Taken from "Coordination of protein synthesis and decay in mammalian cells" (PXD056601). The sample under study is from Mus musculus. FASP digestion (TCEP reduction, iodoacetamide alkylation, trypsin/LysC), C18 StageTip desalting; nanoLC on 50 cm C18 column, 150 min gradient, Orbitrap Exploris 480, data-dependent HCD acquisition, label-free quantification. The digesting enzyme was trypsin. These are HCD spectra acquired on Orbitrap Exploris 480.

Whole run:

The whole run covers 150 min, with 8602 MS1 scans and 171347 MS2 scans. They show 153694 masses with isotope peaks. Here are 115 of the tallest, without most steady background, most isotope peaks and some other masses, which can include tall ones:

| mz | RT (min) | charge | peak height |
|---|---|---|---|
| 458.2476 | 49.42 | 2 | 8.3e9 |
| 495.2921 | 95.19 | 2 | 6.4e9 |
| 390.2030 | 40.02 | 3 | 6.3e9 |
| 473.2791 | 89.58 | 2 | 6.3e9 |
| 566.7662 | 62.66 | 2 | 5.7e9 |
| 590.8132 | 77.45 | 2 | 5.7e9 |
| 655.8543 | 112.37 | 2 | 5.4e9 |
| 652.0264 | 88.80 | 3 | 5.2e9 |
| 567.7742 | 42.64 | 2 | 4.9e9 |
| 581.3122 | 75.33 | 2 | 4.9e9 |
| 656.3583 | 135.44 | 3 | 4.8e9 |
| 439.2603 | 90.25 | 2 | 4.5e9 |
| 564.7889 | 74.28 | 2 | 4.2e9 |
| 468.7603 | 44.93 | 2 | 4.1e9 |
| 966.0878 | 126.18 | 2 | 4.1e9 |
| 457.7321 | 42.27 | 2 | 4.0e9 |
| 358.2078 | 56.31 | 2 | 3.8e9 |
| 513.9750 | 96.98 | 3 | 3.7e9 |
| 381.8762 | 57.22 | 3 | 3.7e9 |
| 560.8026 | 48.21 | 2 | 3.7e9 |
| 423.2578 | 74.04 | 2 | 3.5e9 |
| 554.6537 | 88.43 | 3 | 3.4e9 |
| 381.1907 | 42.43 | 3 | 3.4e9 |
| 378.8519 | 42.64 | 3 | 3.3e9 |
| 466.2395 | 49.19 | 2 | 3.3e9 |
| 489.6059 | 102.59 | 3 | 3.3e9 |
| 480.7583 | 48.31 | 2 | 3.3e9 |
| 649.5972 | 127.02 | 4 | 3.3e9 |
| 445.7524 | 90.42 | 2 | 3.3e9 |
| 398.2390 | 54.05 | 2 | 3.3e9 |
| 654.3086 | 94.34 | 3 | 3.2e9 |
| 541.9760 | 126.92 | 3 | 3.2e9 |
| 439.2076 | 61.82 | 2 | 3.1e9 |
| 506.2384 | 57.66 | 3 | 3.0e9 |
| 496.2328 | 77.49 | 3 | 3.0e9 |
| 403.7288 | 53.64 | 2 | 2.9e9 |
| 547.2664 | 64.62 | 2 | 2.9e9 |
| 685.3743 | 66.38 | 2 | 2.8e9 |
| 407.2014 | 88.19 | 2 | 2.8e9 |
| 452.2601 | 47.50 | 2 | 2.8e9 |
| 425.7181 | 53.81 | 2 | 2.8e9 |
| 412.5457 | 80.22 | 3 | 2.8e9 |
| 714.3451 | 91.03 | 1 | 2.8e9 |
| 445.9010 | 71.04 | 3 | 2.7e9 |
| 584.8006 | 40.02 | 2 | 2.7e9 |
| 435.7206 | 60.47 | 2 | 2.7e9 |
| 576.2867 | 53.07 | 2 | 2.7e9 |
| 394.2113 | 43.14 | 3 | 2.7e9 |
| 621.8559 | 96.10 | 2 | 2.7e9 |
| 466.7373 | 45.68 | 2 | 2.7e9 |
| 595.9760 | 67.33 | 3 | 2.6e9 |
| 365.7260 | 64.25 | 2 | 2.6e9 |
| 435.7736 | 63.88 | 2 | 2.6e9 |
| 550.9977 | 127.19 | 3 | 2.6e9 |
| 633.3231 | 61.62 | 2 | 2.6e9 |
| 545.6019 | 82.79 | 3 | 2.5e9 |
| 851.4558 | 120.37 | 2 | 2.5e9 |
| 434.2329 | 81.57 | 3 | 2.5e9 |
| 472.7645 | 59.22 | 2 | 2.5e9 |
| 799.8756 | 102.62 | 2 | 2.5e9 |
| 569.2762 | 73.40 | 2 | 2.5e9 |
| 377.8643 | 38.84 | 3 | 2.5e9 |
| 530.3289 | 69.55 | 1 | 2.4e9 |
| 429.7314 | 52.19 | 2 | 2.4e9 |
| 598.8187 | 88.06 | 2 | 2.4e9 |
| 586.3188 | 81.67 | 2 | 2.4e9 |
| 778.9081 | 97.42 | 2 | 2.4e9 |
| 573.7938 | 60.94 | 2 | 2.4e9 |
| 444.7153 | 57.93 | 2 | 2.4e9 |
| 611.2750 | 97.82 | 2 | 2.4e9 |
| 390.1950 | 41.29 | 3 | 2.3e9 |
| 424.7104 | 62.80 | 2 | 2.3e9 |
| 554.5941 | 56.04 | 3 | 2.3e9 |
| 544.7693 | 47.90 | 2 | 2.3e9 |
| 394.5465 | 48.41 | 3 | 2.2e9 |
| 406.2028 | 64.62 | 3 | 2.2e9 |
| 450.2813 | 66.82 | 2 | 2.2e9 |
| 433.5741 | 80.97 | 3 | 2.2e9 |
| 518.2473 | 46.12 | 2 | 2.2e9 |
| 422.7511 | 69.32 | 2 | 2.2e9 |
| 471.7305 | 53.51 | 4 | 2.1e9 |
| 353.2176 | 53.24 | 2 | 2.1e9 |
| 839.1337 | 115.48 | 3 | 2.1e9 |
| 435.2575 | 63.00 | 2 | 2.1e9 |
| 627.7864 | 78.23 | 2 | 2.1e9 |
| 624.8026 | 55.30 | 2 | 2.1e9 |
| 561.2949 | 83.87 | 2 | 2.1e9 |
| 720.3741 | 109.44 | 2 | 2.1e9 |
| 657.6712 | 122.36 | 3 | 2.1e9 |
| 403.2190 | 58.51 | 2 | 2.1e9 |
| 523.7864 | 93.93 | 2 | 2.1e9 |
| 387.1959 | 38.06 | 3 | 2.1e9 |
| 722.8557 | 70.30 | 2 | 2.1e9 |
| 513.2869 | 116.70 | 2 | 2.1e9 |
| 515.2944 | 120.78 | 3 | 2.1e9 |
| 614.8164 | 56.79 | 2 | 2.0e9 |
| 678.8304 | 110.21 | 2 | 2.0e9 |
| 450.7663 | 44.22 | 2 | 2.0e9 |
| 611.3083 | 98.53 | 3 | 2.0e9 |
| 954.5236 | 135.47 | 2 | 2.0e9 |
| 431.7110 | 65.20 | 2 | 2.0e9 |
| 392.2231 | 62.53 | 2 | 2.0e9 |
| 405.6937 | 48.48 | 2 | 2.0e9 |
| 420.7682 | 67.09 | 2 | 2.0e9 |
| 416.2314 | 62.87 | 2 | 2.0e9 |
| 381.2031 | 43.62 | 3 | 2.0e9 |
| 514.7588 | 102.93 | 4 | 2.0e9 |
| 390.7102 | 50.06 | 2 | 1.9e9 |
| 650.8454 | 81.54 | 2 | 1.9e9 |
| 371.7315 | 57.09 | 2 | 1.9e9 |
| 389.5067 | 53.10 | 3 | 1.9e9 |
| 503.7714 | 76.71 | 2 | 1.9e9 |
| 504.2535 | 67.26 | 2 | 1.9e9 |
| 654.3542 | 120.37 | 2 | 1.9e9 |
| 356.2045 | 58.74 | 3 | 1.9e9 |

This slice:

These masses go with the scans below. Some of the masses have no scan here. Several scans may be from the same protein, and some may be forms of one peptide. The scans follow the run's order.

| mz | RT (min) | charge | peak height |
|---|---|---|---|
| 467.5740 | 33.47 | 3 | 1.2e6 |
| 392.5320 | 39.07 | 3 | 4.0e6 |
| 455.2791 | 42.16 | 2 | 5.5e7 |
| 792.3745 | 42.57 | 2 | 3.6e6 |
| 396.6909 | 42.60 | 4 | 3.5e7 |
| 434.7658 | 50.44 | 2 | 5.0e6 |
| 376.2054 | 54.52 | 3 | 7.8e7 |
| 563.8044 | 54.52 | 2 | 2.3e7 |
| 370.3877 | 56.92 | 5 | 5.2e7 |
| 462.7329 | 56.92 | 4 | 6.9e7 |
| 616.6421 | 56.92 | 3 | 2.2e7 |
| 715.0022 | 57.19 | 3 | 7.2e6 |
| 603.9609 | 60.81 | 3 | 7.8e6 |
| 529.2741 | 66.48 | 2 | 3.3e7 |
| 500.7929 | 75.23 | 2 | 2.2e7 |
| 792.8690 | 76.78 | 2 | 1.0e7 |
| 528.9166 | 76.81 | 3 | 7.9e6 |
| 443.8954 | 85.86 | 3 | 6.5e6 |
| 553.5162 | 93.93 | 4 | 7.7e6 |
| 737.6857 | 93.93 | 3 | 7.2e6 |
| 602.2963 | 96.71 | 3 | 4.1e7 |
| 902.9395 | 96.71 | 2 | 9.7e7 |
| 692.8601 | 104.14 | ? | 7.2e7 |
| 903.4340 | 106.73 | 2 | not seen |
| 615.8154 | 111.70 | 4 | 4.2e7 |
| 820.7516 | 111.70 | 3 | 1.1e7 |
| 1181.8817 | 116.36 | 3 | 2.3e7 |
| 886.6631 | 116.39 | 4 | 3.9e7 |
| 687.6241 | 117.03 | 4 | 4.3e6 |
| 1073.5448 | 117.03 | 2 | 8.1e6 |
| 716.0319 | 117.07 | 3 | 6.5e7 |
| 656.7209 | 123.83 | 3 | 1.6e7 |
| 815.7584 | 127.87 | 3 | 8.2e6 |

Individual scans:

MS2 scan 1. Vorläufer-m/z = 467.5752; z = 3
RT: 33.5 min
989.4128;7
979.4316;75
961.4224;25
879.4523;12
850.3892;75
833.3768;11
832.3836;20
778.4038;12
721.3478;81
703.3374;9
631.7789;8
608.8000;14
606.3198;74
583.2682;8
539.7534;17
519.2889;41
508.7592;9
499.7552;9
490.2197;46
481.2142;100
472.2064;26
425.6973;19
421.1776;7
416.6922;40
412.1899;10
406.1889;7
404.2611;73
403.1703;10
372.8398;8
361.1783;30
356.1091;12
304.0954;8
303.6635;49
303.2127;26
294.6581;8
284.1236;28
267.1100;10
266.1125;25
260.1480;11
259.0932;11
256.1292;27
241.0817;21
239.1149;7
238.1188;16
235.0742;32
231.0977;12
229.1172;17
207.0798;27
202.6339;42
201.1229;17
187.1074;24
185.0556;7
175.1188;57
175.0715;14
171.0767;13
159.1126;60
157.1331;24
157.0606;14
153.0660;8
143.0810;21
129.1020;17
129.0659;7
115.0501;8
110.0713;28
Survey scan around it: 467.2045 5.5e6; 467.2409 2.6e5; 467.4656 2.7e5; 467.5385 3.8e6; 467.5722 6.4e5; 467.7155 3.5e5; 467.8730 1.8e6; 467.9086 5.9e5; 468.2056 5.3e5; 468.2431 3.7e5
Likeliest peptide: ALAEHTSSATEKR
Confidence in the match: 98%
Annotated peaks: 110.0713 (H immonium); 157.1331 (a2); 175.1188 (y1); 303.2127 (y2); 499.7552 (y9-H2O++); 508.7592 (y9++); 608.8000 (y11++); 778.4038 (y7); 879.4523 (y8)
Apparently also in the isolation window: M[Oxidation]SSVEEDSDTKR (3+), giving 235.0742 (b2); 404.2611 (y3); 421.1776 (b4); 519.2889 (y4); 606.3198 (y5); 721.3478 (y6); 850.3892 (y7); 979.4316 (y8)

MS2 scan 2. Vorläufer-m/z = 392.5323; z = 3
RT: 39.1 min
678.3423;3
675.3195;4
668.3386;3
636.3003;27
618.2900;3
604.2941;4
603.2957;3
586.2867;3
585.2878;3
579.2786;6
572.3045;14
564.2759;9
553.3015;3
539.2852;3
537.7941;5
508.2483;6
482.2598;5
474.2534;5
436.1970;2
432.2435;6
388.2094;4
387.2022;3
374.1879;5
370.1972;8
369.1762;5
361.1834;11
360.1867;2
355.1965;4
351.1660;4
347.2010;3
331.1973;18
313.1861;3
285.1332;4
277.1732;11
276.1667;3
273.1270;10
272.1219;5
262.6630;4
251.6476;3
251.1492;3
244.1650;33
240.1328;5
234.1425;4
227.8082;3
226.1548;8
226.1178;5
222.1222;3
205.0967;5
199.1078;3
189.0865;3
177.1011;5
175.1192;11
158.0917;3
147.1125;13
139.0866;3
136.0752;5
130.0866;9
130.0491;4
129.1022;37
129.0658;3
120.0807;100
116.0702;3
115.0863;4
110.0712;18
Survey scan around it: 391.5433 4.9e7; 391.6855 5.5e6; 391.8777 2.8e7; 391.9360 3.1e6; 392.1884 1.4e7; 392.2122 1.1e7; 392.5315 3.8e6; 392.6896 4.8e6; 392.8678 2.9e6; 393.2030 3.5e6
Likeliest peptide: KPAQGGEFGER
Confidence in the match: 95%
Annotated peaks: 120.0807 (F immonium); 158.0917 (y1-NH3); 175.1192 (y1); 226.1548 (b2); 361.1834 (y3); 508.2483 (y4); 539.2852 (b6); 668.3386 (b7)

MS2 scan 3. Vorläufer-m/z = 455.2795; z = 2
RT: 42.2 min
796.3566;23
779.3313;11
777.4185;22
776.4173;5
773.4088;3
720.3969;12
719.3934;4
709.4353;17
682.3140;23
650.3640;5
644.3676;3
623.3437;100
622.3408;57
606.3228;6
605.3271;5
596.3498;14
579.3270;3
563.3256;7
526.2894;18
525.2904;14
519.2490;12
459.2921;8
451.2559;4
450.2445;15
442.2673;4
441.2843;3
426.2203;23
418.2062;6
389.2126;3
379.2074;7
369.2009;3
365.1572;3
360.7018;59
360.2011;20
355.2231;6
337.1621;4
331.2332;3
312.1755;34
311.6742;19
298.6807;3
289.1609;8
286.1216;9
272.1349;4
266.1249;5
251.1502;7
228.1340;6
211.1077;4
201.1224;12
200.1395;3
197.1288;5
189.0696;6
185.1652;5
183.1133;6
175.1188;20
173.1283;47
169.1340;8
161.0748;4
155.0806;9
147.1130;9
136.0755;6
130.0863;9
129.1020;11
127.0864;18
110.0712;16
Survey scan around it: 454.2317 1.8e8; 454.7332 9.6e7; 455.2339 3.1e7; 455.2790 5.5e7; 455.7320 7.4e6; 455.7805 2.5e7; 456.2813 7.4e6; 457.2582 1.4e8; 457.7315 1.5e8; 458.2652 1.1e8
Likeliest peptide: TVIHQAIK
Confidence in the match: 99%
Annotated peaks: 110.0712 (H immonium); 129.1020 (y1-H2O); 130.0863 (y1-NH3); 147.1130 (y1); 173.1283 (a2); 183.1133 (b2-H2O); 201.1224 (b2); 298.6807 (y5++); 331.2332 (y3); 355.2231 (y6++); 441.2843 (y4-H2O); 442.2673 (y4-NH3); 459.2921 (y4); 579.3270 (b5); 596.3498 (y5); 650.3640 (b6); 709.4353 (y6)
Apparently also in the isolation window: MGPPVGGHR (2+), giving 175.1188 (y1); 189.0696 (b2); 286.1216 (b3); 312.1755 (y2); 369.2009 (y3); 426.2203 (y4); 525.2904 (y5); 622.3408 (y6); 719.3934 (y7); 776.4173 (y8)

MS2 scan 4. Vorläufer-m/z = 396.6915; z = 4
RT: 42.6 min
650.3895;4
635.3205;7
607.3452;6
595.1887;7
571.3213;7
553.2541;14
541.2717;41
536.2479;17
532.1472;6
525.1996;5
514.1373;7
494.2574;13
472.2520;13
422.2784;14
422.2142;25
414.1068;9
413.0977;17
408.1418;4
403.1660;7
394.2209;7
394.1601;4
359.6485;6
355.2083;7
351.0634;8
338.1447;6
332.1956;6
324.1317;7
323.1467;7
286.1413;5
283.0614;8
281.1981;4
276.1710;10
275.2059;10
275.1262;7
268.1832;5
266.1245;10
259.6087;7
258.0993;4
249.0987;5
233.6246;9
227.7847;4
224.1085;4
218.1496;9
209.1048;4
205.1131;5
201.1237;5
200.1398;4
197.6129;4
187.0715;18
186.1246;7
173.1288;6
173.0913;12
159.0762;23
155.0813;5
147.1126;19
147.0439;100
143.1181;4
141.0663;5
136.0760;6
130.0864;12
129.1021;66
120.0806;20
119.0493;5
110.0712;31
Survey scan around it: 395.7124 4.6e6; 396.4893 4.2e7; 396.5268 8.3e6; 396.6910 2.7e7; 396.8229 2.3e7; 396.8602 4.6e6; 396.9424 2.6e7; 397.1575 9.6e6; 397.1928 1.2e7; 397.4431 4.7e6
Likeliest peptide: AEHHQDSEDLFKK
Confidence in the match: 99%
Annotated peaks: 110.0712 (H immonium); 120.0806 (F immonium); 129.1021 (y1-H2O); 130.0864 (y1-NH3); 147.1126 (y1); 159.0762 (b4+++); 173.0913 (a2); 268.1832 (y4++); 275.2059 (y2); 338.1447 (b3); 359.6485 (b6++); 394.1601 (b7-H2O++); 403.1660 (b7++); 422.2784 (y3); 525.1996 (b9++); 650.3895 (y5)

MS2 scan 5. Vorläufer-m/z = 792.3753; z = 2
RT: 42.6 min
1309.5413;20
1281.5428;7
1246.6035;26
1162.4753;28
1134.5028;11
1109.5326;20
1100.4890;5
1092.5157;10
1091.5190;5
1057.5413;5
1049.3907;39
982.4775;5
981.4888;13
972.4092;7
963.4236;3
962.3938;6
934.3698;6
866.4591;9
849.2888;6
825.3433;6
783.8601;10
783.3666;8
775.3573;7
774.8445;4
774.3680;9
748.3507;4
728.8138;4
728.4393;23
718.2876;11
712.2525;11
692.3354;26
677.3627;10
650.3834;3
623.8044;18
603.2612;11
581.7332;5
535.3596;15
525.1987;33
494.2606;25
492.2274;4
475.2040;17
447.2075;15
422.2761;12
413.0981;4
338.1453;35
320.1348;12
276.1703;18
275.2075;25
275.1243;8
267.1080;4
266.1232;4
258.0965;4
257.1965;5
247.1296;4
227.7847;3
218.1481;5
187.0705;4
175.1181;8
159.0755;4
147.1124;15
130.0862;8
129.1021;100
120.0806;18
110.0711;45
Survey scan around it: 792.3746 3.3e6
The same neutral mass as scan 4, at another charge and at about the same time. Shared peaks include that scan's b3, b9++, y1, y2, y3 and y5.
Likeliest peptide: AEHHQDSEDLFKK
Confidence in the match: 99%
Annotated peaks: 110.0711 (H immonium); 120.0806 (F immonium); 129.1021 (y1-H2O); 130.0862 (y1-NH3); 147.1124 (y1); 247.1296 (int(HH-CO)); 257.1965 (y2-H2O); 266.1232 (int(HQ)); 267.1080 (int(EH)); 275.1243 (int(HH)); 275.2075 (y2); 276.1703 (int(FK)); 320.1348 (b3-H2O); 338.1453 (b3); 422.2761 (y3); 447.2075 (a4); 475.2040 (b4); 525.1987 (b9++); 535.3596 (y4); 603.2612 (b5); 623.8044 (y10++); 650.3834 (y5); 692.3354 (y11++); 718.2876 (b6); 783.3666 (prec-H2O++); 783.8601 (prec-NH3++); 866.4591 (y7); 934.3698 (b8); 981.4888 (y8); 1049.3907 (b9); 1092.5157 (y9-NH3); 1162.4753 (b10); 1246.6035 (y10); 1281.5428 (a11); 1309.5413 (b11)

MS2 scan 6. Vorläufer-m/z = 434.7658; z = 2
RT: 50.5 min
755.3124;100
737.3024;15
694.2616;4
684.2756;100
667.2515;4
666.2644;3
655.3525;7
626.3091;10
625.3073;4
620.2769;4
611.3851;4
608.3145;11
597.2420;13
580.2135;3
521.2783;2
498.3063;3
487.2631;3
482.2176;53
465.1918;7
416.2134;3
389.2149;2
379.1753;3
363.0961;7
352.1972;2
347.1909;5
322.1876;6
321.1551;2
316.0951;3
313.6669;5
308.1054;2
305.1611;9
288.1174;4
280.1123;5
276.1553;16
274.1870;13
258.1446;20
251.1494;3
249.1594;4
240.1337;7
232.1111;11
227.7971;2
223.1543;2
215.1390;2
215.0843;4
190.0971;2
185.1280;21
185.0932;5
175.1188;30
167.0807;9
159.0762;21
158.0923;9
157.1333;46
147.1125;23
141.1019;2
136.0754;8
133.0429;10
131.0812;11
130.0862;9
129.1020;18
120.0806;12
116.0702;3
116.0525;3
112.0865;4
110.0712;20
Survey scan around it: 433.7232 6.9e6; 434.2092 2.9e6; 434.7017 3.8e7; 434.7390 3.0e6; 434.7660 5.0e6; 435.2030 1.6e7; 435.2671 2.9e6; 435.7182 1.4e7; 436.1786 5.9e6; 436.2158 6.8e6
Likeliest peptide: TGVLTHLK
Confidence in the match: 90%
Annotated peaks: 110.0712 (H immonium); 129.1020 (y1-H2O); 130.0862 (y1-NH3); 131.0812 (a2); 147.1125 (y1); 159.0762 (b2); 240.1337 (b3-H2O); 258.1446 (b3); 498.3063 (y4); 611.3851 (y5)

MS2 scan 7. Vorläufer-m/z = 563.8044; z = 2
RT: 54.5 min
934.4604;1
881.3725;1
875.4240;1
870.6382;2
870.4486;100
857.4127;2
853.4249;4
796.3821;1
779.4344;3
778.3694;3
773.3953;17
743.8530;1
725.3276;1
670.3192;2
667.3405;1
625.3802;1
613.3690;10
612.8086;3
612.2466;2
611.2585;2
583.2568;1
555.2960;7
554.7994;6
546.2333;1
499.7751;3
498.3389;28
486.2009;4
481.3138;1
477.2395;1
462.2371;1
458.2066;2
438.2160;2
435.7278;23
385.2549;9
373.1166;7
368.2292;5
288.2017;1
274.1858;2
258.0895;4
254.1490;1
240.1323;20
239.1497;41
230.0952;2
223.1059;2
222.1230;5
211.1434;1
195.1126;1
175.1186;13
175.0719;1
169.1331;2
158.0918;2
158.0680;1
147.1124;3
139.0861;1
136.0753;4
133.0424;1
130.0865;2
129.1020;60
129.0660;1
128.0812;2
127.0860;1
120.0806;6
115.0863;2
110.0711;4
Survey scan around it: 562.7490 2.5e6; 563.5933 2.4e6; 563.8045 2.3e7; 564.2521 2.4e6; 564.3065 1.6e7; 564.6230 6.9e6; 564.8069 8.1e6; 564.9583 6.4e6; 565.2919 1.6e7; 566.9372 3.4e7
Likeliest peptide: QKPC[Carbamidomethyl]DLPLR
Confidence in the match: 99%
Annotated peaks: 133.0424 (C(cam) immonium); 158.0918 (y1-NH3); 175.1186 (y1); 211.1434 (int(LP)); 230.0952 (int(PC[Carbamidomethyl]-CO)); 239.1497 (b2-H2O); 240.1323 (b2-NH3); 258.0895 (int(PC[Carbamidomethyl])); 288.2017 (y2); 368.2292 (y3-NH3); 373.1166 (int(PC[Carbamidomethyl]D)); 385.2549 (y3); 435.7278 (y7++); 481.3138 (y4-NH3); 486.2009 (int(PC[Carbamidomethyl]DL)); 498.3389 (y4); 499.7751 (y8++); 554.7994 (prec-H2O++); 555.2960 (prec-NH3++); 583.2568 (int(PC[Carbamidomethyl]DLP)); 611.2585 (b5-H2O); 612.2466 (b5-NH3); 613.3690 (y5); 725.3276 (b6-NH3); 773.3953 (y6); 853.4249 (y7-NH3); 870.4486 (y7)

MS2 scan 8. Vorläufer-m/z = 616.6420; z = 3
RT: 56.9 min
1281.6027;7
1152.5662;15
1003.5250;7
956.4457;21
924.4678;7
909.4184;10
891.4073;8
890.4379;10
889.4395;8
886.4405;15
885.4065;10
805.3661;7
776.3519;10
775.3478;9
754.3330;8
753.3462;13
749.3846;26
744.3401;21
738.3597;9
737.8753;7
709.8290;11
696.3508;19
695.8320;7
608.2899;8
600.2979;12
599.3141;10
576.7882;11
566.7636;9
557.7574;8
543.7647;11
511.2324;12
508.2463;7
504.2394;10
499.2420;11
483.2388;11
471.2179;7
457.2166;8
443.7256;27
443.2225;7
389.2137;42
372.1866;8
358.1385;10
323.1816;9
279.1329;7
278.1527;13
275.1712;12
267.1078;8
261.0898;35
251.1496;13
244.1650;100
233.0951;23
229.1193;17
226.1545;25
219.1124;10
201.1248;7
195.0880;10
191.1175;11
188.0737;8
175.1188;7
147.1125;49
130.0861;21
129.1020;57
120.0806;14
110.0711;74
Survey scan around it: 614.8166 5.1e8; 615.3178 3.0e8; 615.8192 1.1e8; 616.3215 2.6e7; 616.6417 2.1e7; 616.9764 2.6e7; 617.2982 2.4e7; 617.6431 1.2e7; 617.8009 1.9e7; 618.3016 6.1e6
Likeliest peptide: MELHGKPMEVEHSVPK
Confidence in the match: 99%
Annotated peaks: 110.0711 (H immonium); 129.1020 (y1-H2O); 130.0861 (y1-NH3); 147.1125 (y1); 195.0880 (int(HG)); 201.1248 (int(EV-CO)); 226.1545 (y2-H2O); 229.1193 (int(EV)); 233.0951 (a2); 244.1650 (y2); 251.1496 (int(LH)); 261.0898 (b2); 267.1078 (int(EH)); 323.1816 (int(HGK)); 389.2137 (y7-H2O++); 483.2388 (a4); 511.2324 (b4); 696.3508 (b6); 709.8290 (b12++); 737.8753 (y13++); 744.3401 (b13-H2O++); 753.3462 (b13++); 1281.6027 (b11)
Apparently also in the isolation window: FAEHGETLAMK (2+), giving 219.1124 (b2); 278.1527 (y2); 749.3846 (y7); 885.4065 (b8); 886.4405 (y8); 956.4457 (b9)

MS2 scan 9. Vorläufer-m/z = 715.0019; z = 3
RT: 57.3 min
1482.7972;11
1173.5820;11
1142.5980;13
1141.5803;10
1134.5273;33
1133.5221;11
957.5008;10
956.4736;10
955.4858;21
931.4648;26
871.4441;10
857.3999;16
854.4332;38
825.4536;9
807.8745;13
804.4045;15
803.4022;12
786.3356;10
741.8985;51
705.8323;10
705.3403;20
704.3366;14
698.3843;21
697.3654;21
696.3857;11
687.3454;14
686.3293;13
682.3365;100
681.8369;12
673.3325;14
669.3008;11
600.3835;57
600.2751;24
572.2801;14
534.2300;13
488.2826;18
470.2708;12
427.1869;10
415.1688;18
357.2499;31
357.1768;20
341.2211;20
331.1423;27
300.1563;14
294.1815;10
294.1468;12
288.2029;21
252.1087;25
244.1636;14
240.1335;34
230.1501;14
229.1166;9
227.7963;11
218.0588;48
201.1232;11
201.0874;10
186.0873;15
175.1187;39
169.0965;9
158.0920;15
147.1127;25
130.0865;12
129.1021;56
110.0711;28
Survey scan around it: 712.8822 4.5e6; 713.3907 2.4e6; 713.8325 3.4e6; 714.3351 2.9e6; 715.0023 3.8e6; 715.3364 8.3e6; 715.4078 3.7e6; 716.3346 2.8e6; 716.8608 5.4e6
Likeliest peptide: GC[Carbamidomethyl]LVVEDNDSVTPHDETKK
Confidence in the match: 90%
Annotated peaks: 110.0711 (H immonium); 129.1021 (y1-H2O); 130.0865 (y1-NH3); 147.1127 (y1); 218.0588 (b2); 331.1423 (b3); 807.8745 (y14++); 854.4332 (y7); 857.3999 (y15++); 955.4858 (y8); 1141.5803 (y10)
Apparently also in the isolation window: RFDDAVVQSDM[Oxidation]K (2+), giving 294.1468 (y2); 534.2300 (b4); 704.3366 (b6); 803.4022 (b7); 931.4648 (b8); 1133.5221 (b10)

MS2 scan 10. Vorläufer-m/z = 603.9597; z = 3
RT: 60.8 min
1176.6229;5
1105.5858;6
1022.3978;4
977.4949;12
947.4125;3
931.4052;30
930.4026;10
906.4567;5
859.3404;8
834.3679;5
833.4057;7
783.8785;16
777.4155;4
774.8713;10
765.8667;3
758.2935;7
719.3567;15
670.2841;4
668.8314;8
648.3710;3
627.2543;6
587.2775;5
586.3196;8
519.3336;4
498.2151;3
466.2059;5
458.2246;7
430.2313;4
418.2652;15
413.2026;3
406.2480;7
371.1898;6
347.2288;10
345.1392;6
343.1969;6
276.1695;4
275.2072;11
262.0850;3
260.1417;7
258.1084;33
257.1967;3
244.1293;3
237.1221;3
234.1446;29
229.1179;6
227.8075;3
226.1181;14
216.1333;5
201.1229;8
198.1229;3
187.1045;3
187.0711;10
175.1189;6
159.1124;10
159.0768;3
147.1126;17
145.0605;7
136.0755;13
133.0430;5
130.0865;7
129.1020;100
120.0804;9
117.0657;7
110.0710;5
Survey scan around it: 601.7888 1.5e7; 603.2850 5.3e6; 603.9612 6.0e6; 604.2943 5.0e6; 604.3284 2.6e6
Likeliest peptide: GSVETC[Carbamidomethyl]AKAEEEIMKK
Confidence in the match: 99%
Annotated peaks: 117.0657 (a2); 129.1020 (y1-H2O); 130.0865 (y1-NH3); 133.0430 (C(cam) immonium); 145.0605 (b2); 147.1126 (y1); 216.1333 (a3); 226.1181 (b3-H2O); 244.1293 (b3); 257.1967 (y2-H2O); 275.2072 (y2); 406.2480 (y3); 458.2246 (int(KAEE)); 519.3336 (y4); 648.3710 (y5); 668.8314 (y11++); 719.3567 (y12++); 774.8713 (y13-H2O++); 777.4155 (y6); 783.8785 (y13++); 833.4057 (y14++); 906.4567 (y7); 977.4949 (y8); 1105.5858 (y9); 1176.6229 (y10)

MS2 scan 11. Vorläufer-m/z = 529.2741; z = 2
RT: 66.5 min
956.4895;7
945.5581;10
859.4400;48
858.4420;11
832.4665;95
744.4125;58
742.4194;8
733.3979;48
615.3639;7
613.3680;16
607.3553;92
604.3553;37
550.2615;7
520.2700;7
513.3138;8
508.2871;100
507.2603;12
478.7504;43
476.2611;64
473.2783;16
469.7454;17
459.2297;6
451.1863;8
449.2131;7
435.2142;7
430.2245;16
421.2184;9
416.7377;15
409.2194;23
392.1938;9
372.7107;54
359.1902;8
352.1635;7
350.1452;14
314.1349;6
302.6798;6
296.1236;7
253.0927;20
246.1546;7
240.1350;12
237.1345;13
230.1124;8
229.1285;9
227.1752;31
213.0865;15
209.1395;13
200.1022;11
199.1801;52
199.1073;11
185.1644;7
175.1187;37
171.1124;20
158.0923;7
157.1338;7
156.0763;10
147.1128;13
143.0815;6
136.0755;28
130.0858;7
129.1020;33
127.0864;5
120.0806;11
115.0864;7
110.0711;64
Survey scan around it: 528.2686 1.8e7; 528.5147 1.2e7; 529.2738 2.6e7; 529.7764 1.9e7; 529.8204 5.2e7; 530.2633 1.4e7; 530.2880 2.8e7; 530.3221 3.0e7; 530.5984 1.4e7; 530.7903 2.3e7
Likeliest peptide: TPDHVVYAR
Confidence in the match: 99%
Annotated peaks: 110.0711 (H immonium); 136.0755 (Y immonium); 158.0923 (y1-NH3); 171.1124 (a2); 175.1187 (y1); 199.1073 (b2); 209.1395 (int(HV-CO)); 213.0865 (int(PD)); 229.1285 (y2-NH3); 237.1345 (int(HV)); 246.1546 (y2); 253.0927 (int(DH)); 296.1236 (b3-H2O); 314.1349 (b3); 350.1452 (int(PDH)); 352.1635 (int(DHV)); 372.7107 (y6++); 392.1938 (y3-NH3); 409.2194 (y3); 421.2184 (y7-H2O++); 430.2245 (y7++); 449.2131 (int(PDHV)); 469.7454 (y8-H2O++); 478.7504 (y8++); 508.2871 (y4); 520.2700 (prec-H2O++); 550.2615 (b5); 607.3553 (y5); 744.4125 (y6); 859.4400 (y7); 956.4895 (y8)

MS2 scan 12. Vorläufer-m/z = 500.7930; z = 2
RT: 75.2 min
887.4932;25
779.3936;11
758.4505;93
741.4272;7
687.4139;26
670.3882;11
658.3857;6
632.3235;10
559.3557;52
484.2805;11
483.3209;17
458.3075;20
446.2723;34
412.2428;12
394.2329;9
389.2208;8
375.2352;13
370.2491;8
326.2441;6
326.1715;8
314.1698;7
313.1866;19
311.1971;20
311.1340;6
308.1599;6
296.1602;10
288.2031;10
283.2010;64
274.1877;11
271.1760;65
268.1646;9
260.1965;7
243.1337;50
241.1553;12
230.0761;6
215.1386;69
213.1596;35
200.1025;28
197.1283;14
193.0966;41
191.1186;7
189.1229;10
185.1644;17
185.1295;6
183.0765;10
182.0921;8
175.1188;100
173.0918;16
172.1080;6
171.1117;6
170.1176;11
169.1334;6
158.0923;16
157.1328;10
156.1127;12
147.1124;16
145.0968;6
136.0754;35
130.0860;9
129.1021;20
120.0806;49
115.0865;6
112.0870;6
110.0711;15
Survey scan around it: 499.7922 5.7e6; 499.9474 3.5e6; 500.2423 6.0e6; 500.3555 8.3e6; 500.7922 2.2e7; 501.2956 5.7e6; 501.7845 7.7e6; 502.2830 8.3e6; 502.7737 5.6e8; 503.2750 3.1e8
Likeliest peptide: LEAQLASLR
Confidence in the match: 99%
Annotated peaks: 112.0870 (R-NH3 immonium); 157.1328 (int(LA-CO)); 158.0923 (y1-NH3); 172.1080 (int(AQ-CO)); 175.1188 (y1); 185.1295 (int(LA)); 200.1025 (int(AQ)); 215.1386 (a2); 243.1337 (b2); 271.1760 (y2-NH3); 288.2031 (y2); 296.1602 (b3-H2O); 313.1866 (int(AQL)); 314.1698 (b3); 375.2352 (y3); 446.2723 (y4); 559.3557 (y5); 670.3882 (y6-NH3); 687.4139 (y6); 741.4272 (y7-NH3); 758.4505 (y7); 887.4932 (y8)

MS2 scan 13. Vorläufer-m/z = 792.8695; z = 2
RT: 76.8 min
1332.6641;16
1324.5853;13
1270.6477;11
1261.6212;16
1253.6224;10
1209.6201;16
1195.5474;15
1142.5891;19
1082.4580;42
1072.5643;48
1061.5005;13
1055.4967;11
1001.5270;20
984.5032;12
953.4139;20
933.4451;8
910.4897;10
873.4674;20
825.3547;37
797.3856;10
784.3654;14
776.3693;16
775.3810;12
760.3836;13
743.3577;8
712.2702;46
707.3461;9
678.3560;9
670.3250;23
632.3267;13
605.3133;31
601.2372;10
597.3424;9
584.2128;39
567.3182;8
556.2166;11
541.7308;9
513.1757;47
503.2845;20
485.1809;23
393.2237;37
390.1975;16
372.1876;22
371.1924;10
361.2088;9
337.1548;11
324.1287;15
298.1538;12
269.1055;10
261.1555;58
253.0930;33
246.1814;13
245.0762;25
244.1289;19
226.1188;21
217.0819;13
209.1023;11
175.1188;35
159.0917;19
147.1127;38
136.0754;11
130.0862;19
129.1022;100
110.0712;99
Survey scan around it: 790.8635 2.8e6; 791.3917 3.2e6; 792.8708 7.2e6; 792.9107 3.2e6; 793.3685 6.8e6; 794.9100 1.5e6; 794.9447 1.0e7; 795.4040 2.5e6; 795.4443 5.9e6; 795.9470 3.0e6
Likeliest peptide: DEMHAQLQELENK
Confidence in the match: 99%
Annotated peaks: 110.0712 (H immonium); 129.1022 (y1-H2O); 130.0862 (y1-NH3); 147.1127 (y1); 209.1023 (int(HA)); 217.0819 (a2); 244.1289 (y2-NH3); 245.0762 (b2); 261.1555 (y2); 269.1055 (int(MH)); 371.1924 (int(LQE)); 372.1876 (y3-H2O); 390.1975 (y3); 485.1809 (a4); 503.2845 (y4); 513.1757 (b4); 541.7308 (b9++); 556.2166 (a5); 584.2128 (b5); 605.3133 (y10++); 632.3267 (y5); 712.2702 (b6); 743.3577 (y6-NH3); 760.3836 (y6); 825.3547 (b7); 873.4674 (y7); 953.4139 (b8); 984.5032 (y8-NH3); 1001.5270 (y8); 1072.5643 (y9); 1082.4580 (b9); 1195.5474 (b10); 1209.6201 (y10); 1324.5853 (b11)

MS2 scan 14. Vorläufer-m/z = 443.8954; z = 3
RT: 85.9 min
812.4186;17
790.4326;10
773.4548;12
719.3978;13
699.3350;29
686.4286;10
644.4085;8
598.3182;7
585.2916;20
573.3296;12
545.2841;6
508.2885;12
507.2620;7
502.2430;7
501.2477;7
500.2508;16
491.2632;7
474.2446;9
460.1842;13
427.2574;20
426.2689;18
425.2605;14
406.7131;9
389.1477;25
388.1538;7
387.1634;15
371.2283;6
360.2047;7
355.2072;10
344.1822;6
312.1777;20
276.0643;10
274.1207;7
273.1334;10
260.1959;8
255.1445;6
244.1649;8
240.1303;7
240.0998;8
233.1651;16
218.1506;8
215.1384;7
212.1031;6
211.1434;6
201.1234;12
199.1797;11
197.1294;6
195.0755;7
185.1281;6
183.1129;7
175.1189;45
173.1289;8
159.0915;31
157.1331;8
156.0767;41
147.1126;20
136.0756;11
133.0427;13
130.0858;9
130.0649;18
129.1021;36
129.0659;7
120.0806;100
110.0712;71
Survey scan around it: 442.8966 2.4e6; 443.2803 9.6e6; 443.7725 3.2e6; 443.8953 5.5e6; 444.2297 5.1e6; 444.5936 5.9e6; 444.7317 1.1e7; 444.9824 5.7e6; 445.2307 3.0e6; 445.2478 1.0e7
Likeliest peptide: QEFLLNC[Carbamidomethyl]LHR
Confidence in the match: 99%
Annotated peaks: 110.0712 (H immonium); 120.0806 (F immonium); 133.0427 (C(cam) immonium); 175.1189 (y1); 240.0998 (b2-H2O); 312.1777 (y2); 387.1634 (b3-H2O); 388.1538 (b3-NH3); 406.7131 (y6++); 425.2605 (y3); 500.2508 (b4-H2O); 501.2477 (int(LLNC[Carbamidomethyl])); 585.2916 (y4); 699.3350 (y5); 812.4186 (y6)
Apparently also in the isolation window: IC[Carbamidomethyl]DIAINWAGGLHHAK (4+), giving 147.1126 (y1); 218.1506 (y2); 274.1207 (b2); 355.2072 (y3); 389.1477 (b3); 719.3978 (y7); 790.4326 (y8)

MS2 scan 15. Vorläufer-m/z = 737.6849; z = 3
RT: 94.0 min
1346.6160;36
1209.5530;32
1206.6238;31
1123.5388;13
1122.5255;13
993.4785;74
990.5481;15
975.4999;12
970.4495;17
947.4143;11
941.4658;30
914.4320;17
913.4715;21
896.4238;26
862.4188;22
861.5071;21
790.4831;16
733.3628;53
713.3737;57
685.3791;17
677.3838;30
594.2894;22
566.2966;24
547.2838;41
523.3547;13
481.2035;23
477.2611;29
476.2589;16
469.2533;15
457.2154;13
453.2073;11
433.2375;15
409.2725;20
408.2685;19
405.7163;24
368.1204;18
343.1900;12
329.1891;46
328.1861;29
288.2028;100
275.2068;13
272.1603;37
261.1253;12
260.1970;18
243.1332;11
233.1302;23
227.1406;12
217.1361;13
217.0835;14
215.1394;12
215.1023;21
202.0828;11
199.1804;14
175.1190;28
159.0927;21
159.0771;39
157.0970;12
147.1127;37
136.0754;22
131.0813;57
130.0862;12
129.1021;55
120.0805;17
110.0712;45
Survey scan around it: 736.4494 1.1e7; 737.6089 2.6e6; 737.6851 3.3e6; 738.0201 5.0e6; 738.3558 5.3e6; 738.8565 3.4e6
Likeliest peptide: SALLDDHLHSEPYWSGDLR
Confidence in the match: 99%
Annotated peaks: 110.0712 (H immonium); 131.0813 (a2); 136.0754 (Y immonium); 159.0771 (b2); 159.0927 (W immonium); 175.1190 (y1); 272.1603 (b3); 288.2028 (y2); 368.1204 (int(DDH)); 481.2035 (int(LDDH)); 547.2838 (y5); 733.3628 (y6); 896.4238 (y7); 970.4495 (y16++); 993.4785 (y8); 1122.5255 (y9); 1123.5388 (y9 M+1); 1209.5530 (y10); 1346.6160 (y11)
Apparently also in the isolation window: SPQRPFPMIDENNDVSEEALSSDIKK (4+), giving 147.1127 (y1); 275.2068 (y2); 469.2533 (b4); 677.3838 (y6); 713.3737 (b6); 861.5071 (y8); 941.4658 (b8); 990.5481 (y9); 1206.6238 (y11)

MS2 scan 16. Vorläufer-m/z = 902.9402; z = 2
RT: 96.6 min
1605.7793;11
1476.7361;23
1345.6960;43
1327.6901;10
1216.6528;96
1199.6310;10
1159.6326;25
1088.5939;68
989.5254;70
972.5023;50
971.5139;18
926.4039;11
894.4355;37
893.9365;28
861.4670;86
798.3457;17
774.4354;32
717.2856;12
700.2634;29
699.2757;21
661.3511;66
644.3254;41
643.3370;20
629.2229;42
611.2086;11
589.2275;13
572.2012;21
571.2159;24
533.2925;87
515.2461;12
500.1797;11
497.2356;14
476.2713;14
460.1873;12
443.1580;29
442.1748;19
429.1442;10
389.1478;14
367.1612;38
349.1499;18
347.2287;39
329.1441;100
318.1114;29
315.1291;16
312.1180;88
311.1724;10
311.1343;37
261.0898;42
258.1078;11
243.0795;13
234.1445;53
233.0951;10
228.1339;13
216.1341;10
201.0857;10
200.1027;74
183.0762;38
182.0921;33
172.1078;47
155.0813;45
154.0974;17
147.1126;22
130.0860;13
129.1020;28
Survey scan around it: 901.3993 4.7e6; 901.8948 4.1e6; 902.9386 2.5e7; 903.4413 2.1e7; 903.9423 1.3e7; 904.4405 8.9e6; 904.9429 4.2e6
Likeliest peptide: QAEMEGAVQSIQGELSK
Confidence in the match: 99%
Annotated peaks: 129.1020 (y1-H2O); 130.0860 (y1-NH3); 147.1126 (y1); 172.1078 (a2); 182.0921 (b2-H2O); 183.0762 (b2-NH3); 200.1027 (b2); 201.0857 (int(AE)); 216.1341 (y2-H2O); 228.1339 (int(VQ)); 233.0951 (int(EM-CO)); 234.1445 (y2); 243.0795 (int(EM-H2O)); 258.1078 (int(EGA)); 261.0898 (int(EM)); 311.1343 (b3-H2O); 312.1180 (b3-NH3); 315.1291 (int(QGE)); 318.1114 (int(MEG)); 329.1441 (b3); 347.2287 (y3); 389.1478 (int(MEGA)); 442.1748 (b4-H2O); 443.1580 (b4-NH3); 460.1873 (b4); 476.2713 (y4); 533.2925 (y5); 571.2159 (b5-H2O); 572.2012 (b5-NH3); 589.2275 (b5); 629.2229 (b6-NH3); 643.3370 (y6-H2O); 644.3254 (y6-NH3); 661.3511 (y6); 699.2757 (b7-H2O); 700.2634 (b7-NH3); 717.2856 (b7); 774.4354 (y7); 798.3457 (b8-H2O); 861.4670 (y8); 893.9365 (prec-H2O++); 894.4355 (prec-NH3++); 926.4039 (b9-H2O); 971.5139 (y9-H2O); 972.5023 (y9-NH3); 989.5254 (y9); 1088.5939 (y10); 1159.6326 (y11); 1199.6310 (y12-NH3); 1216.6528 (y12); 1327.6901 (y13-H2O); 1345.6960 (y13); 1476.7361 (y14); 1605.7793 (y15)

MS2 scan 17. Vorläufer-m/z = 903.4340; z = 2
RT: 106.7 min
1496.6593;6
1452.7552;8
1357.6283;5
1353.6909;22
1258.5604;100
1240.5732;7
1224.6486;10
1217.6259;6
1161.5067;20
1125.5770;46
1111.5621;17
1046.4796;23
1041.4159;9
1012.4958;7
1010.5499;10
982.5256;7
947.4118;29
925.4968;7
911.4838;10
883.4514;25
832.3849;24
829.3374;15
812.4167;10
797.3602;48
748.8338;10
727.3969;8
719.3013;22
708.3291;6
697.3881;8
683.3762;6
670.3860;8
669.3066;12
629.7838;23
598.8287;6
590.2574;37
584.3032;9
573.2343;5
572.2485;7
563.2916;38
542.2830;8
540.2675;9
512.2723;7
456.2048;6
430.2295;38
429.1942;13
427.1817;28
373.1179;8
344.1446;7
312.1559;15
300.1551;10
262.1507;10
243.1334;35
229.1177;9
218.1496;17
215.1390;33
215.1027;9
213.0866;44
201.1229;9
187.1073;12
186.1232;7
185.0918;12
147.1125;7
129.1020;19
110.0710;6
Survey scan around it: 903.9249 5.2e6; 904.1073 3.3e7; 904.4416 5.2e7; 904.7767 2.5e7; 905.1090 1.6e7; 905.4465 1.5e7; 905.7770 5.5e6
Likeliest peptide: no peptide assigned

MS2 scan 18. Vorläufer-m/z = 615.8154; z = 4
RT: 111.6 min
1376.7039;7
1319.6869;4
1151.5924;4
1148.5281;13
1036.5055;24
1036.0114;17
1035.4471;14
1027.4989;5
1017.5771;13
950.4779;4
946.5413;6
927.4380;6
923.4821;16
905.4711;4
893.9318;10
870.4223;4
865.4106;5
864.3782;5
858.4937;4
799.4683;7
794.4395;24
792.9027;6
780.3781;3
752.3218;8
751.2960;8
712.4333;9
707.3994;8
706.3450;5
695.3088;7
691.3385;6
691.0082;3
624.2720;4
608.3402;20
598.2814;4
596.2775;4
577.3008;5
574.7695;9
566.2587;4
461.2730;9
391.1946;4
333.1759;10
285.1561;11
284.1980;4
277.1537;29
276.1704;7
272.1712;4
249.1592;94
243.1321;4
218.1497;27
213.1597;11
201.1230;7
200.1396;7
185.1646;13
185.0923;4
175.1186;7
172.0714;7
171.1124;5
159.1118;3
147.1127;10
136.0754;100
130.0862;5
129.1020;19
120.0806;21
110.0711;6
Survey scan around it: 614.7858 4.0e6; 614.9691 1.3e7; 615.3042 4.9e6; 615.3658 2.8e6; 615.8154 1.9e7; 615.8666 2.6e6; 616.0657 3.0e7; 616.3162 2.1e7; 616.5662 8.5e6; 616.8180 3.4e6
Likeliest peptide: LYIGNLSDHAGPADLESVFKDAK
Confidence in the match: 99%
Annotated peaks: 110.0711 (H immonium); 120.0806 (F immonium); 129.1020 (y1-H2O); 130.0862 (y1-NH3); 136.0754 (Y immonium); 147.1127 (y1); 171.1124 (int(IG)); 172.0714 (int(GN)); 200.1396 (y2-H2O); 201.1230 (y2-NH3); 218.1497 (y2); 243.1321 (int(LE)); 249.1592 (a2); 276.1704 (int(FK)); 277.1537 (b2); 285.1561 (int(IGN)); 333.1759 (y3); 391.1946 (int(FKD)); 461.2730 (y4); 608.3402 (y5); 691.0082 (y20+++); 691.3385 (y20+++ M+1); 792.9027 (y15++); 794.4395 (y7); 893.9318 (y17++); 905.4711 (y8-H2O); 923.4821 (y8); 950.4779 (y18++); 1027.4989 (y20-NH3++); 1036.0114 (y20++); 1036.5055 (y20++ M+1); 1151.5924 (y10); 1319.6869 (y12); 1376.7039 (y13)
Apparently also in the isolation window: VLAFSPVIIDR (2+), giving 175.1186 (y1); 213.1597 (b2); 284.1980 (b3); 712.4333 (y6); 799.4683 (y7); 1017.5771 (y9)

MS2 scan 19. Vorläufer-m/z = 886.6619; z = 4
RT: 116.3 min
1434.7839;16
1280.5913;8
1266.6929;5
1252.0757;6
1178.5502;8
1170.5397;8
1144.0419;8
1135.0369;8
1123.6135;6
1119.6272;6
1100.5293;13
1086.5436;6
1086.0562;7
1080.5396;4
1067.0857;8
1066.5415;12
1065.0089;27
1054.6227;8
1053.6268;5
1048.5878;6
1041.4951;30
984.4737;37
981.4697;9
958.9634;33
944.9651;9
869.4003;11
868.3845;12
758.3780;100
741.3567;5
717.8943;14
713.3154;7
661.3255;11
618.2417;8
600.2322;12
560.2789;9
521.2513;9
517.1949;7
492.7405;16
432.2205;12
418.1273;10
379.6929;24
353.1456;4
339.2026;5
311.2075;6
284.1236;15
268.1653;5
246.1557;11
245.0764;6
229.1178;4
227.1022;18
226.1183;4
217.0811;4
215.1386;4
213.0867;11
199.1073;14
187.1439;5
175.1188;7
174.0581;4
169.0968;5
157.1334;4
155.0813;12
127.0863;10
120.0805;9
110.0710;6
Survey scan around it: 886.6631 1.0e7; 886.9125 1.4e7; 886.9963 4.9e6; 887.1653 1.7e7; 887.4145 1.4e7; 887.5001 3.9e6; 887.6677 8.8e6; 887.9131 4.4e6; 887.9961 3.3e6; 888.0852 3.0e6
Likeliest peptide: [Acetyl]-MEDVTLHIVERPYSGFPDASSEGPEPTQGEAR
Confidence in the match: 99%
Annotated peaks: 110.0710 (H immonium); 120.0805 (F immonium); 127.0863 (int(GP-CO)); 155.0813 (int(GP)); 174.0581 (b1); 175.1188 (y1); 187.1439 (int(TL-CO)); 199.1073 (int(PT)); 213.0867 (int(PD)); 215.1386 (int(TL)); 217.0811 (int(SE)); 227.1022 (int(PE)); 229.1178 (int(VE)); 245.0764 (int(ED)); 246.1557 (y2); 284.1236 (int(PDA)); 379.6929 (y7++); 418.1273 (b3); 432.2205 (y4); 492.7405 (y9++); 517.1949 (b4); 521.2513 (y10++); 560.2789 (y5); 600.2322 (b5-H2O); 618.2417 (b5); 661.3255 (y6); 713.3154 (b6-H2O); 741.3567 (y7-NH3); 758.3780 (y7); 868.3845 (b7); 958.9634 (b16++); 981.4697 (b8); 984.4737 (y9); 1041.4951 (y10); 1065.0089 (b18++); 1080.5396 (b9); 1100.5293 (b19++); 1135.0369 (b20-H2O++); 1144.0419 (b20++); 1170.5397 (y11); 1178.5502 (b21-H2O++); 1252.0757 (b22++); 1280.5913 (b23++)
Apparently also in the isolation window: IGPAPAFAGDTISLTITK (2+), giving 268.1653 (b3); 339.2026 (b4); 1048.5878 (y10); 1119.6272 (y11); 1266.6929 (y12); 1434.7839 (y14)

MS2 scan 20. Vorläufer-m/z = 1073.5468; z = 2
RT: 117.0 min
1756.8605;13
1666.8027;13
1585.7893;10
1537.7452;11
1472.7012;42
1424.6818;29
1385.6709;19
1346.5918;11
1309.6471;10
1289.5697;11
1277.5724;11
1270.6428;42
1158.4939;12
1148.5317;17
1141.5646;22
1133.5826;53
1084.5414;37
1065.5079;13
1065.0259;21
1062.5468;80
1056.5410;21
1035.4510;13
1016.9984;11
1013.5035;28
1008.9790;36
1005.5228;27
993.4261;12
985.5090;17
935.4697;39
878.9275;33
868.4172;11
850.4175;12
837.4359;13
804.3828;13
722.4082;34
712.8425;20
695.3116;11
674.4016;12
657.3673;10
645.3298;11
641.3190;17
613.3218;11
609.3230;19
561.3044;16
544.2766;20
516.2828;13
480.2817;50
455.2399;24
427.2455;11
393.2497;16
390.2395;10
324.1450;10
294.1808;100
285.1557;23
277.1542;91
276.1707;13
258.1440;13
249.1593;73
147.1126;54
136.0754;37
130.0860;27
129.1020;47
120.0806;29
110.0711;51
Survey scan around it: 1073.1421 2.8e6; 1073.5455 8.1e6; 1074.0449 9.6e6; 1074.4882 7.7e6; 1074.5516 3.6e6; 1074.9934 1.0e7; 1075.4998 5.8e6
Compared with scan 18, the neutral mass is about 314.15 Da lighter. Shared peaks include scan 18's b2 and y1. Moved by the same mass: scan 18's y5 to 294.1808 (y2 here), y7 to 480.2817 (y4 here), y8 to 609.3230 (y5 here), y10 to 837.4359 (y7 here), y12 to 1005.5228 (y9 here).
Likeliest peptide: LYIGNLSDHAGPADLESVFK
Confidence in the match: 99%
Annotated peaks: 110.0711 (H immonium); 120.0806 (F immonium); 129.1020 (y1-H2O); 130.0860 (y1-NH3); 136.0754 (Y immonium); 147.1126 (y1); 249.1593 (a2); 276.1707 (y2-H2O); 277.1542 (b2); 285.1557 (int(IGN)); 294.1808 (y2); 390.2395 (b3); 393.2497 (y3); 480.2817 (y4); 544.2766 (b5-NH3); 561.3044 (b5); 609.3230 (y5); 712.8425 (b14++); 722.4082 (y6); 837.4359 (y7); 850.4175 (y16++); 868.4172 (b17-H2O++); 878.9275 (y17++); 935.4697 (y18++); 985.5090 (a9); 1005.5228 (y9); 1013.5035 (b9); 1016.9984 (y19++); 1056.5410 (a10); 1062.5468 (y10); 1065.0259 (prec-NH3++); 1084.5414 (b10); 1133.5826 (y11); 1141.5646 (b11); 1270.6428 (y12); 1309.6471 (b13); 1385.6709 (y13); 1424.6818 (b14); 1472.7012 (y14); 1585.7893 (y15); 1666.8027 (b16); 1756.8605 (y17)
Apparently also in the isolation window: AFVHWYVGEGMEEGEFSEAREDMAALEK (3+), giving 455.2399 (b4); 641.3190 (b5); 804.3828 (b6); 1277.5724 (b11)

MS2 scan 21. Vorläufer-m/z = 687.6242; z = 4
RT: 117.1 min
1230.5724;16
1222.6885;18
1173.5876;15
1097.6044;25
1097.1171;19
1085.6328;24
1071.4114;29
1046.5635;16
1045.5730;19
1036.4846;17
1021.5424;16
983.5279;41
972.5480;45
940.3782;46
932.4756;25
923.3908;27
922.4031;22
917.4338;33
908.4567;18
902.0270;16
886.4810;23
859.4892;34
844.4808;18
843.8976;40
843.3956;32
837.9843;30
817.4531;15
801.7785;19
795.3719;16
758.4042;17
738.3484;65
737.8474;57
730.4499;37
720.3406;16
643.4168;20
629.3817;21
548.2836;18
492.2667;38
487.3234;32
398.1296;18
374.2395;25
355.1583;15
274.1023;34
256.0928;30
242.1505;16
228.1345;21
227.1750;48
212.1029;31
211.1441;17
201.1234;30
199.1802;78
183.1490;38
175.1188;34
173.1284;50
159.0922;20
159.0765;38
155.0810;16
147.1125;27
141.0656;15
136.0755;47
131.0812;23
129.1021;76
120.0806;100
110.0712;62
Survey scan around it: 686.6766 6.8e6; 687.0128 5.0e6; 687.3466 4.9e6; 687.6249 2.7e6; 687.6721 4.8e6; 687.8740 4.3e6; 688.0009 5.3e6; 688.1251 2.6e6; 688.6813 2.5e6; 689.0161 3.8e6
Likeliest peptide: ASDAPLSTAMKPELLHIQSQVELLR
Confidence in the match: 90%
Annotated peaks: 110.0712 (H immonium); 131.0812 (a2); 141.0656 (b2-H2O); 159.0765 (b2); 175.1188 (y1); 256.0928 (b3-H2O); 274.1023 (b3); 801.7785 (y21+++); 837.9843 (y14++); 844.4808 (y7); 902.0270 (y15++); 972.5480 (y8); 1085.6328 (y9); 1097.1171 (y19++); 1222.6885 (y10)

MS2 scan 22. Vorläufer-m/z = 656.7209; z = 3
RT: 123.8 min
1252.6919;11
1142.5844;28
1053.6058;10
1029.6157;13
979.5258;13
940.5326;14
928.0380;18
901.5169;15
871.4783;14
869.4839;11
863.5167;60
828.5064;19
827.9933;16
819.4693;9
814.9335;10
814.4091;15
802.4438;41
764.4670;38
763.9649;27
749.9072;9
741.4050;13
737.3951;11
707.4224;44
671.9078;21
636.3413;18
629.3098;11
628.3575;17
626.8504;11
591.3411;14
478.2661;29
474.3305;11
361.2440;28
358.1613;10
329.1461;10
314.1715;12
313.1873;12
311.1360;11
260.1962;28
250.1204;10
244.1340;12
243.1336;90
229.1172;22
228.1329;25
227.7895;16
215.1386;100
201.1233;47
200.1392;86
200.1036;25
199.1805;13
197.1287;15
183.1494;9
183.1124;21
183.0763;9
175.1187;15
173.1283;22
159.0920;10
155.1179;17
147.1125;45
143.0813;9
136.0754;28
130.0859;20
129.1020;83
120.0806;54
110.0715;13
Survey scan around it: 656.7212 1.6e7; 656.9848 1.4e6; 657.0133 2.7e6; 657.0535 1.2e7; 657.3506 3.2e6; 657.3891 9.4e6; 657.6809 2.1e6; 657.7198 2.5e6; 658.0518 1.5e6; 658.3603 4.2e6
Likeliest peptide: LEAQLASLRQELAALTLK
Confidence in the match: 99%
Annotated peaks: 129.1020 (y1-H2O); 130.0859 (y1-NH3); 147.1125 (y1); 215.1386 (a2); 243.1336 (b2); 260.1962 (y2); 311.1360 (int(EAQ-H2O)); 313.1873 (int(AQL)); 314.1715 (b3); 329.1461 (int(EAQ)); 361.2440 (y3); 474.3305 (y4); 671.9078 (y12++); 707.4224 (y13++); 763.9649 (y14++); 764.4670 (y14++ M+1); 827.9933 (y15++); 863.5167 (y16++); 928.0380 (y17++)

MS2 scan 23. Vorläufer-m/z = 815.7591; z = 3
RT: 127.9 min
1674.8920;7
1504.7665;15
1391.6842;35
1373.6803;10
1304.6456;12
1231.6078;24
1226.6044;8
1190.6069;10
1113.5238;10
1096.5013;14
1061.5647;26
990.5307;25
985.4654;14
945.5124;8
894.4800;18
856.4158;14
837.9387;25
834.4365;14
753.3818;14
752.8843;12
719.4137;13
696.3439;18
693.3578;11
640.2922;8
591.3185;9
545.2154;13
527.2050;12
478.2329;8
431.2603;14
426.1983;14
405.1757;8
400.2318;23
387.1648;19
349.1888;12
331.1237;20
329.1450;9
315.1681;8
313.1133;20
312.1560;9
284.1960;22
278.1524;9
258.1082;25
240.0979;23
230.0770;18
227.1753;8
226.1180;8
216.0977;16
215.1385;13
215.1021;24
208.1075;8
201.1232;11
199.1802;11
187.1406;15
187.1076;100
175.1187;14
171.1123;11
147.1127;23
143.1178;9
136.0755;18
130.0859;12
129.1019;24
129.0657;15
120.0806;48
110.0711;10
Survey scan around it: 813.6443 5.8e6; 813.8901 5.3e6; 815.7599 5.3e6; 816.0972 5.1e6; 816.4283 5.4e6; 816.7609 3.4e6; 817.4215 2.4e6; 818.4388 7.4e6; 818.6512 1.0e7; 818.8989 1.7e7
Likeliest peptide: DVNDTLIGIISNEAGVDKLEAMK
Confidence in the match: 99%
Annotated peaks: 129.0657 (int(AG)); 129.1019 (y1-H2O); 130.0859 (y1-NH3); 143.1178 (int(IG-CO)); 147.1127 (y1); 171.1123 (int(IG)); 187.1076 (a2); 199.1802 (int(LI-CO)); 201.1232 (int(IS)); 215.1021 (b2); 215.1385 (int(TL)); 227.1753 (int(LI)); 230.0770 (int(ND)); 240.0979 (int(EAG-H2O)); 258.1082 (int(EAG)); 278.1524 (y2); 284.1960 (int(LIG)); 313.1133 (int(NDT-H2O)); 315.1681 (int(ISN)); 329.1450 (b3); 331.1237 (int(NDT)); 349.1888 (y3); 478.2329 (y4); 527.2050 (b5-H2O); 545.2154 (b5); 591.3185 (y5); 640.2922 (b6-H2O); 696.3439 (y13++); 719.4137 (y6); 752.8843 (y14++); 753.3818 (b7-H2O); 834.4365 (y7); 837.9387 (y16++); 894.4800 (y17++); 990.5307 (y9); 1061.5647 (y10); 1190.6069 (y11); 1304.6456 (y12); 1373.6803 (y13-H2O); 1391.6842 (y13); 1504.7665 (y14)

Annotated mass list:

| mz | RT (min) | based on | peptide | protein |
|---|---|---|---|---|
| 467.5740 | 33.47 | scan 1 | ALAEHTSSATEKR | Mtrr |
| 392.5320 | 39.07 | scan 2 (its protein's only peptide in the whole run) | KPAQGGEFGER | Hmga2 (rests on one peptide) |
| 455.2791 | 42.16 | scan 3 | TVIHQAIK | Pus7 |
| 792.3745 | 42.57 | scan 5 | AEHHQDSEDLFKK | Sun2 |
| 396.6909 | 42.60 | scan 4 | AEHHQDSEDLFKK | Sun2 |
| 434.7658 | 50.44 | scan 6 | TGVLTHLK | Mtrr |
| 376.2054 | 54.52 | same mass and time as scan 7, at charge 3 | QKPC[Carbamidomethyl]DLPLR | Igf2bp3 |
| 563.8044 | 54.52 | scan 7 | QKPC[Carbamidomethyl]DLPLR | Igf2bp3 |
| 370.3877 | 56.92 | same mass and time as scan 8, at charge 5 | MELHGKPMEVEHSVPK | Igf2bp3 |
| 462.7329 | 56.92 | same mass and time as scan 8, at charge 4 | MELHGKPMEVEHSVPK | Igf2bp3 |
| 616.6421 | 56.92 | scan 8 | MELHGKPMEVEHSVPK | Igf2bp3 |
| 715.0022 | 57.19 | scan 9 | GC[Carbamidomethyl]LVVEDNDSVTPHDETKK | Pus7 |
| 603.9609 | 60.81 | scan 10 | GSVETC[Carbamidomethyl]AKAEEEIMKK | Igf2bp3 |
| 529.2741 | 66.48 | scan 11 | TPDHVVYAR | Cavin1 |
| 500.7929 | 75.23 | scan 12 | LEAQLASLR | Sun2 |
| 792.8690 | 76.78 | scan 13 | DEMHAQLQELENK | Sun2 |
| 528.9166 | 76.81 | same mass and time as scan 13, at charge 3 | DEMHAQLQELENK | Sun2 |
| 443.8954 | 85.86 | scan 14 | QEFLLNC[Carbamidomethyl]LHR | Ralbp1 |
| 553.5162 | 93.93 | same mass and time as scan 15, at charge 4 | SALLDDHLHSEPYWSGDLR | Sun2 |
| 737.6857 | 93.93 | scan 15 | SALLDDHLHSEPYWSGDLR | Sun2 |
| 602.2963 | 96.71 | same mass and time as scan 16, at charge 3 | QAEMEGAVQSIQGELSK | Cavin1 |
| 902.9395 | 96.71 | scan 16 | QAEMEGAVQSIQGELSK | Cavin1 |
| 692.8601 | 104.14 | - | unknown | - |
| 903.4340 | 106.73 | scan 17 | unknown | - |
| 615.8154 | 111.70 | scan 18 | LYIGNLSDHAGPADLESVFKDAK | Igf2bp3 |
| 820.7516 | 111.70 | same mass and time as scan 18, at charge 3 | LYIGNLSDHAGPADLESVFKDAK | Igf2bp3 |
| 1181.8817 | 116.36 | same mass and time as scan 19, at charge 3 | [Acetyl]-MEDVTLHIVERPYSGFPDASSEGPEPTQGEAR | Cavin1 |
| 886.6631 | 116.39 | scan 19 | [Acetyl]-MEDVTLHIVERPYSGFPDASSEGPEPTQGEAR | Cavin1 |
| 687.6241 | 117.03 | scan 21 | ASDAPLSTAMKPELLHIQSQVELLR | Mtrr |
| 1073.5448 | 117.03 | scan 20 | LYIGNLSDHAGPADLESVFK | Igf2bp3 |
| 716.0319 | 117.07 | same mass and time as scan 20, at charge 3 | LYIGNLSDHAGPADLESVFK | Igf2bp3 |
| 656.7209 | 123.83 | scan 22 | LEAQLASLRQELAALTLK | Sun2 |
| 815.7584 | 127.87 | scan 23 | DVNDTLIGIISNEAGVDKLEAMK | Mtrr |

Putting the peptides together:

- Scans 1, 6, 21 and 23: 4 peptides of Methionine synthase reductase (Mtrr, Q8C1A3). These scans cover residues 170-194, 385-397, 597-604 and 657-679 of its 696 residues.
- Scans 3 and 9: 2 peptides of Pseudouridylate synthase 7 homolog (Pus7, Q91VU7). These scans cover residues 11-29 and 204-211 of its 660 residues.
- Scans 4, 5, 12, 13, 15 and 22: 5 peptides of SUN domain-containing protein 2 (Sun2, Q8BJS4). These scans cover residues 92-110, 378-390, 428-445 and 493-505 of its 731 residues.
- Scans 7, 8, 10, 18 and 20: 5 peptides of Insulin-like growth factor 2 mRNA-binding protein 3 (Igf2bp3, Q9CPN8). These scans cover residues 4-26, 61-76, 191-199 and 331-346 of its 579 residues.
- Scans 11, 16 and 19: 3 peptides of Caveolae-associated protein 1 (Cavin1, O54724). These scans cover residues 1-32, 81-97 and 304-312 of its 392 residues.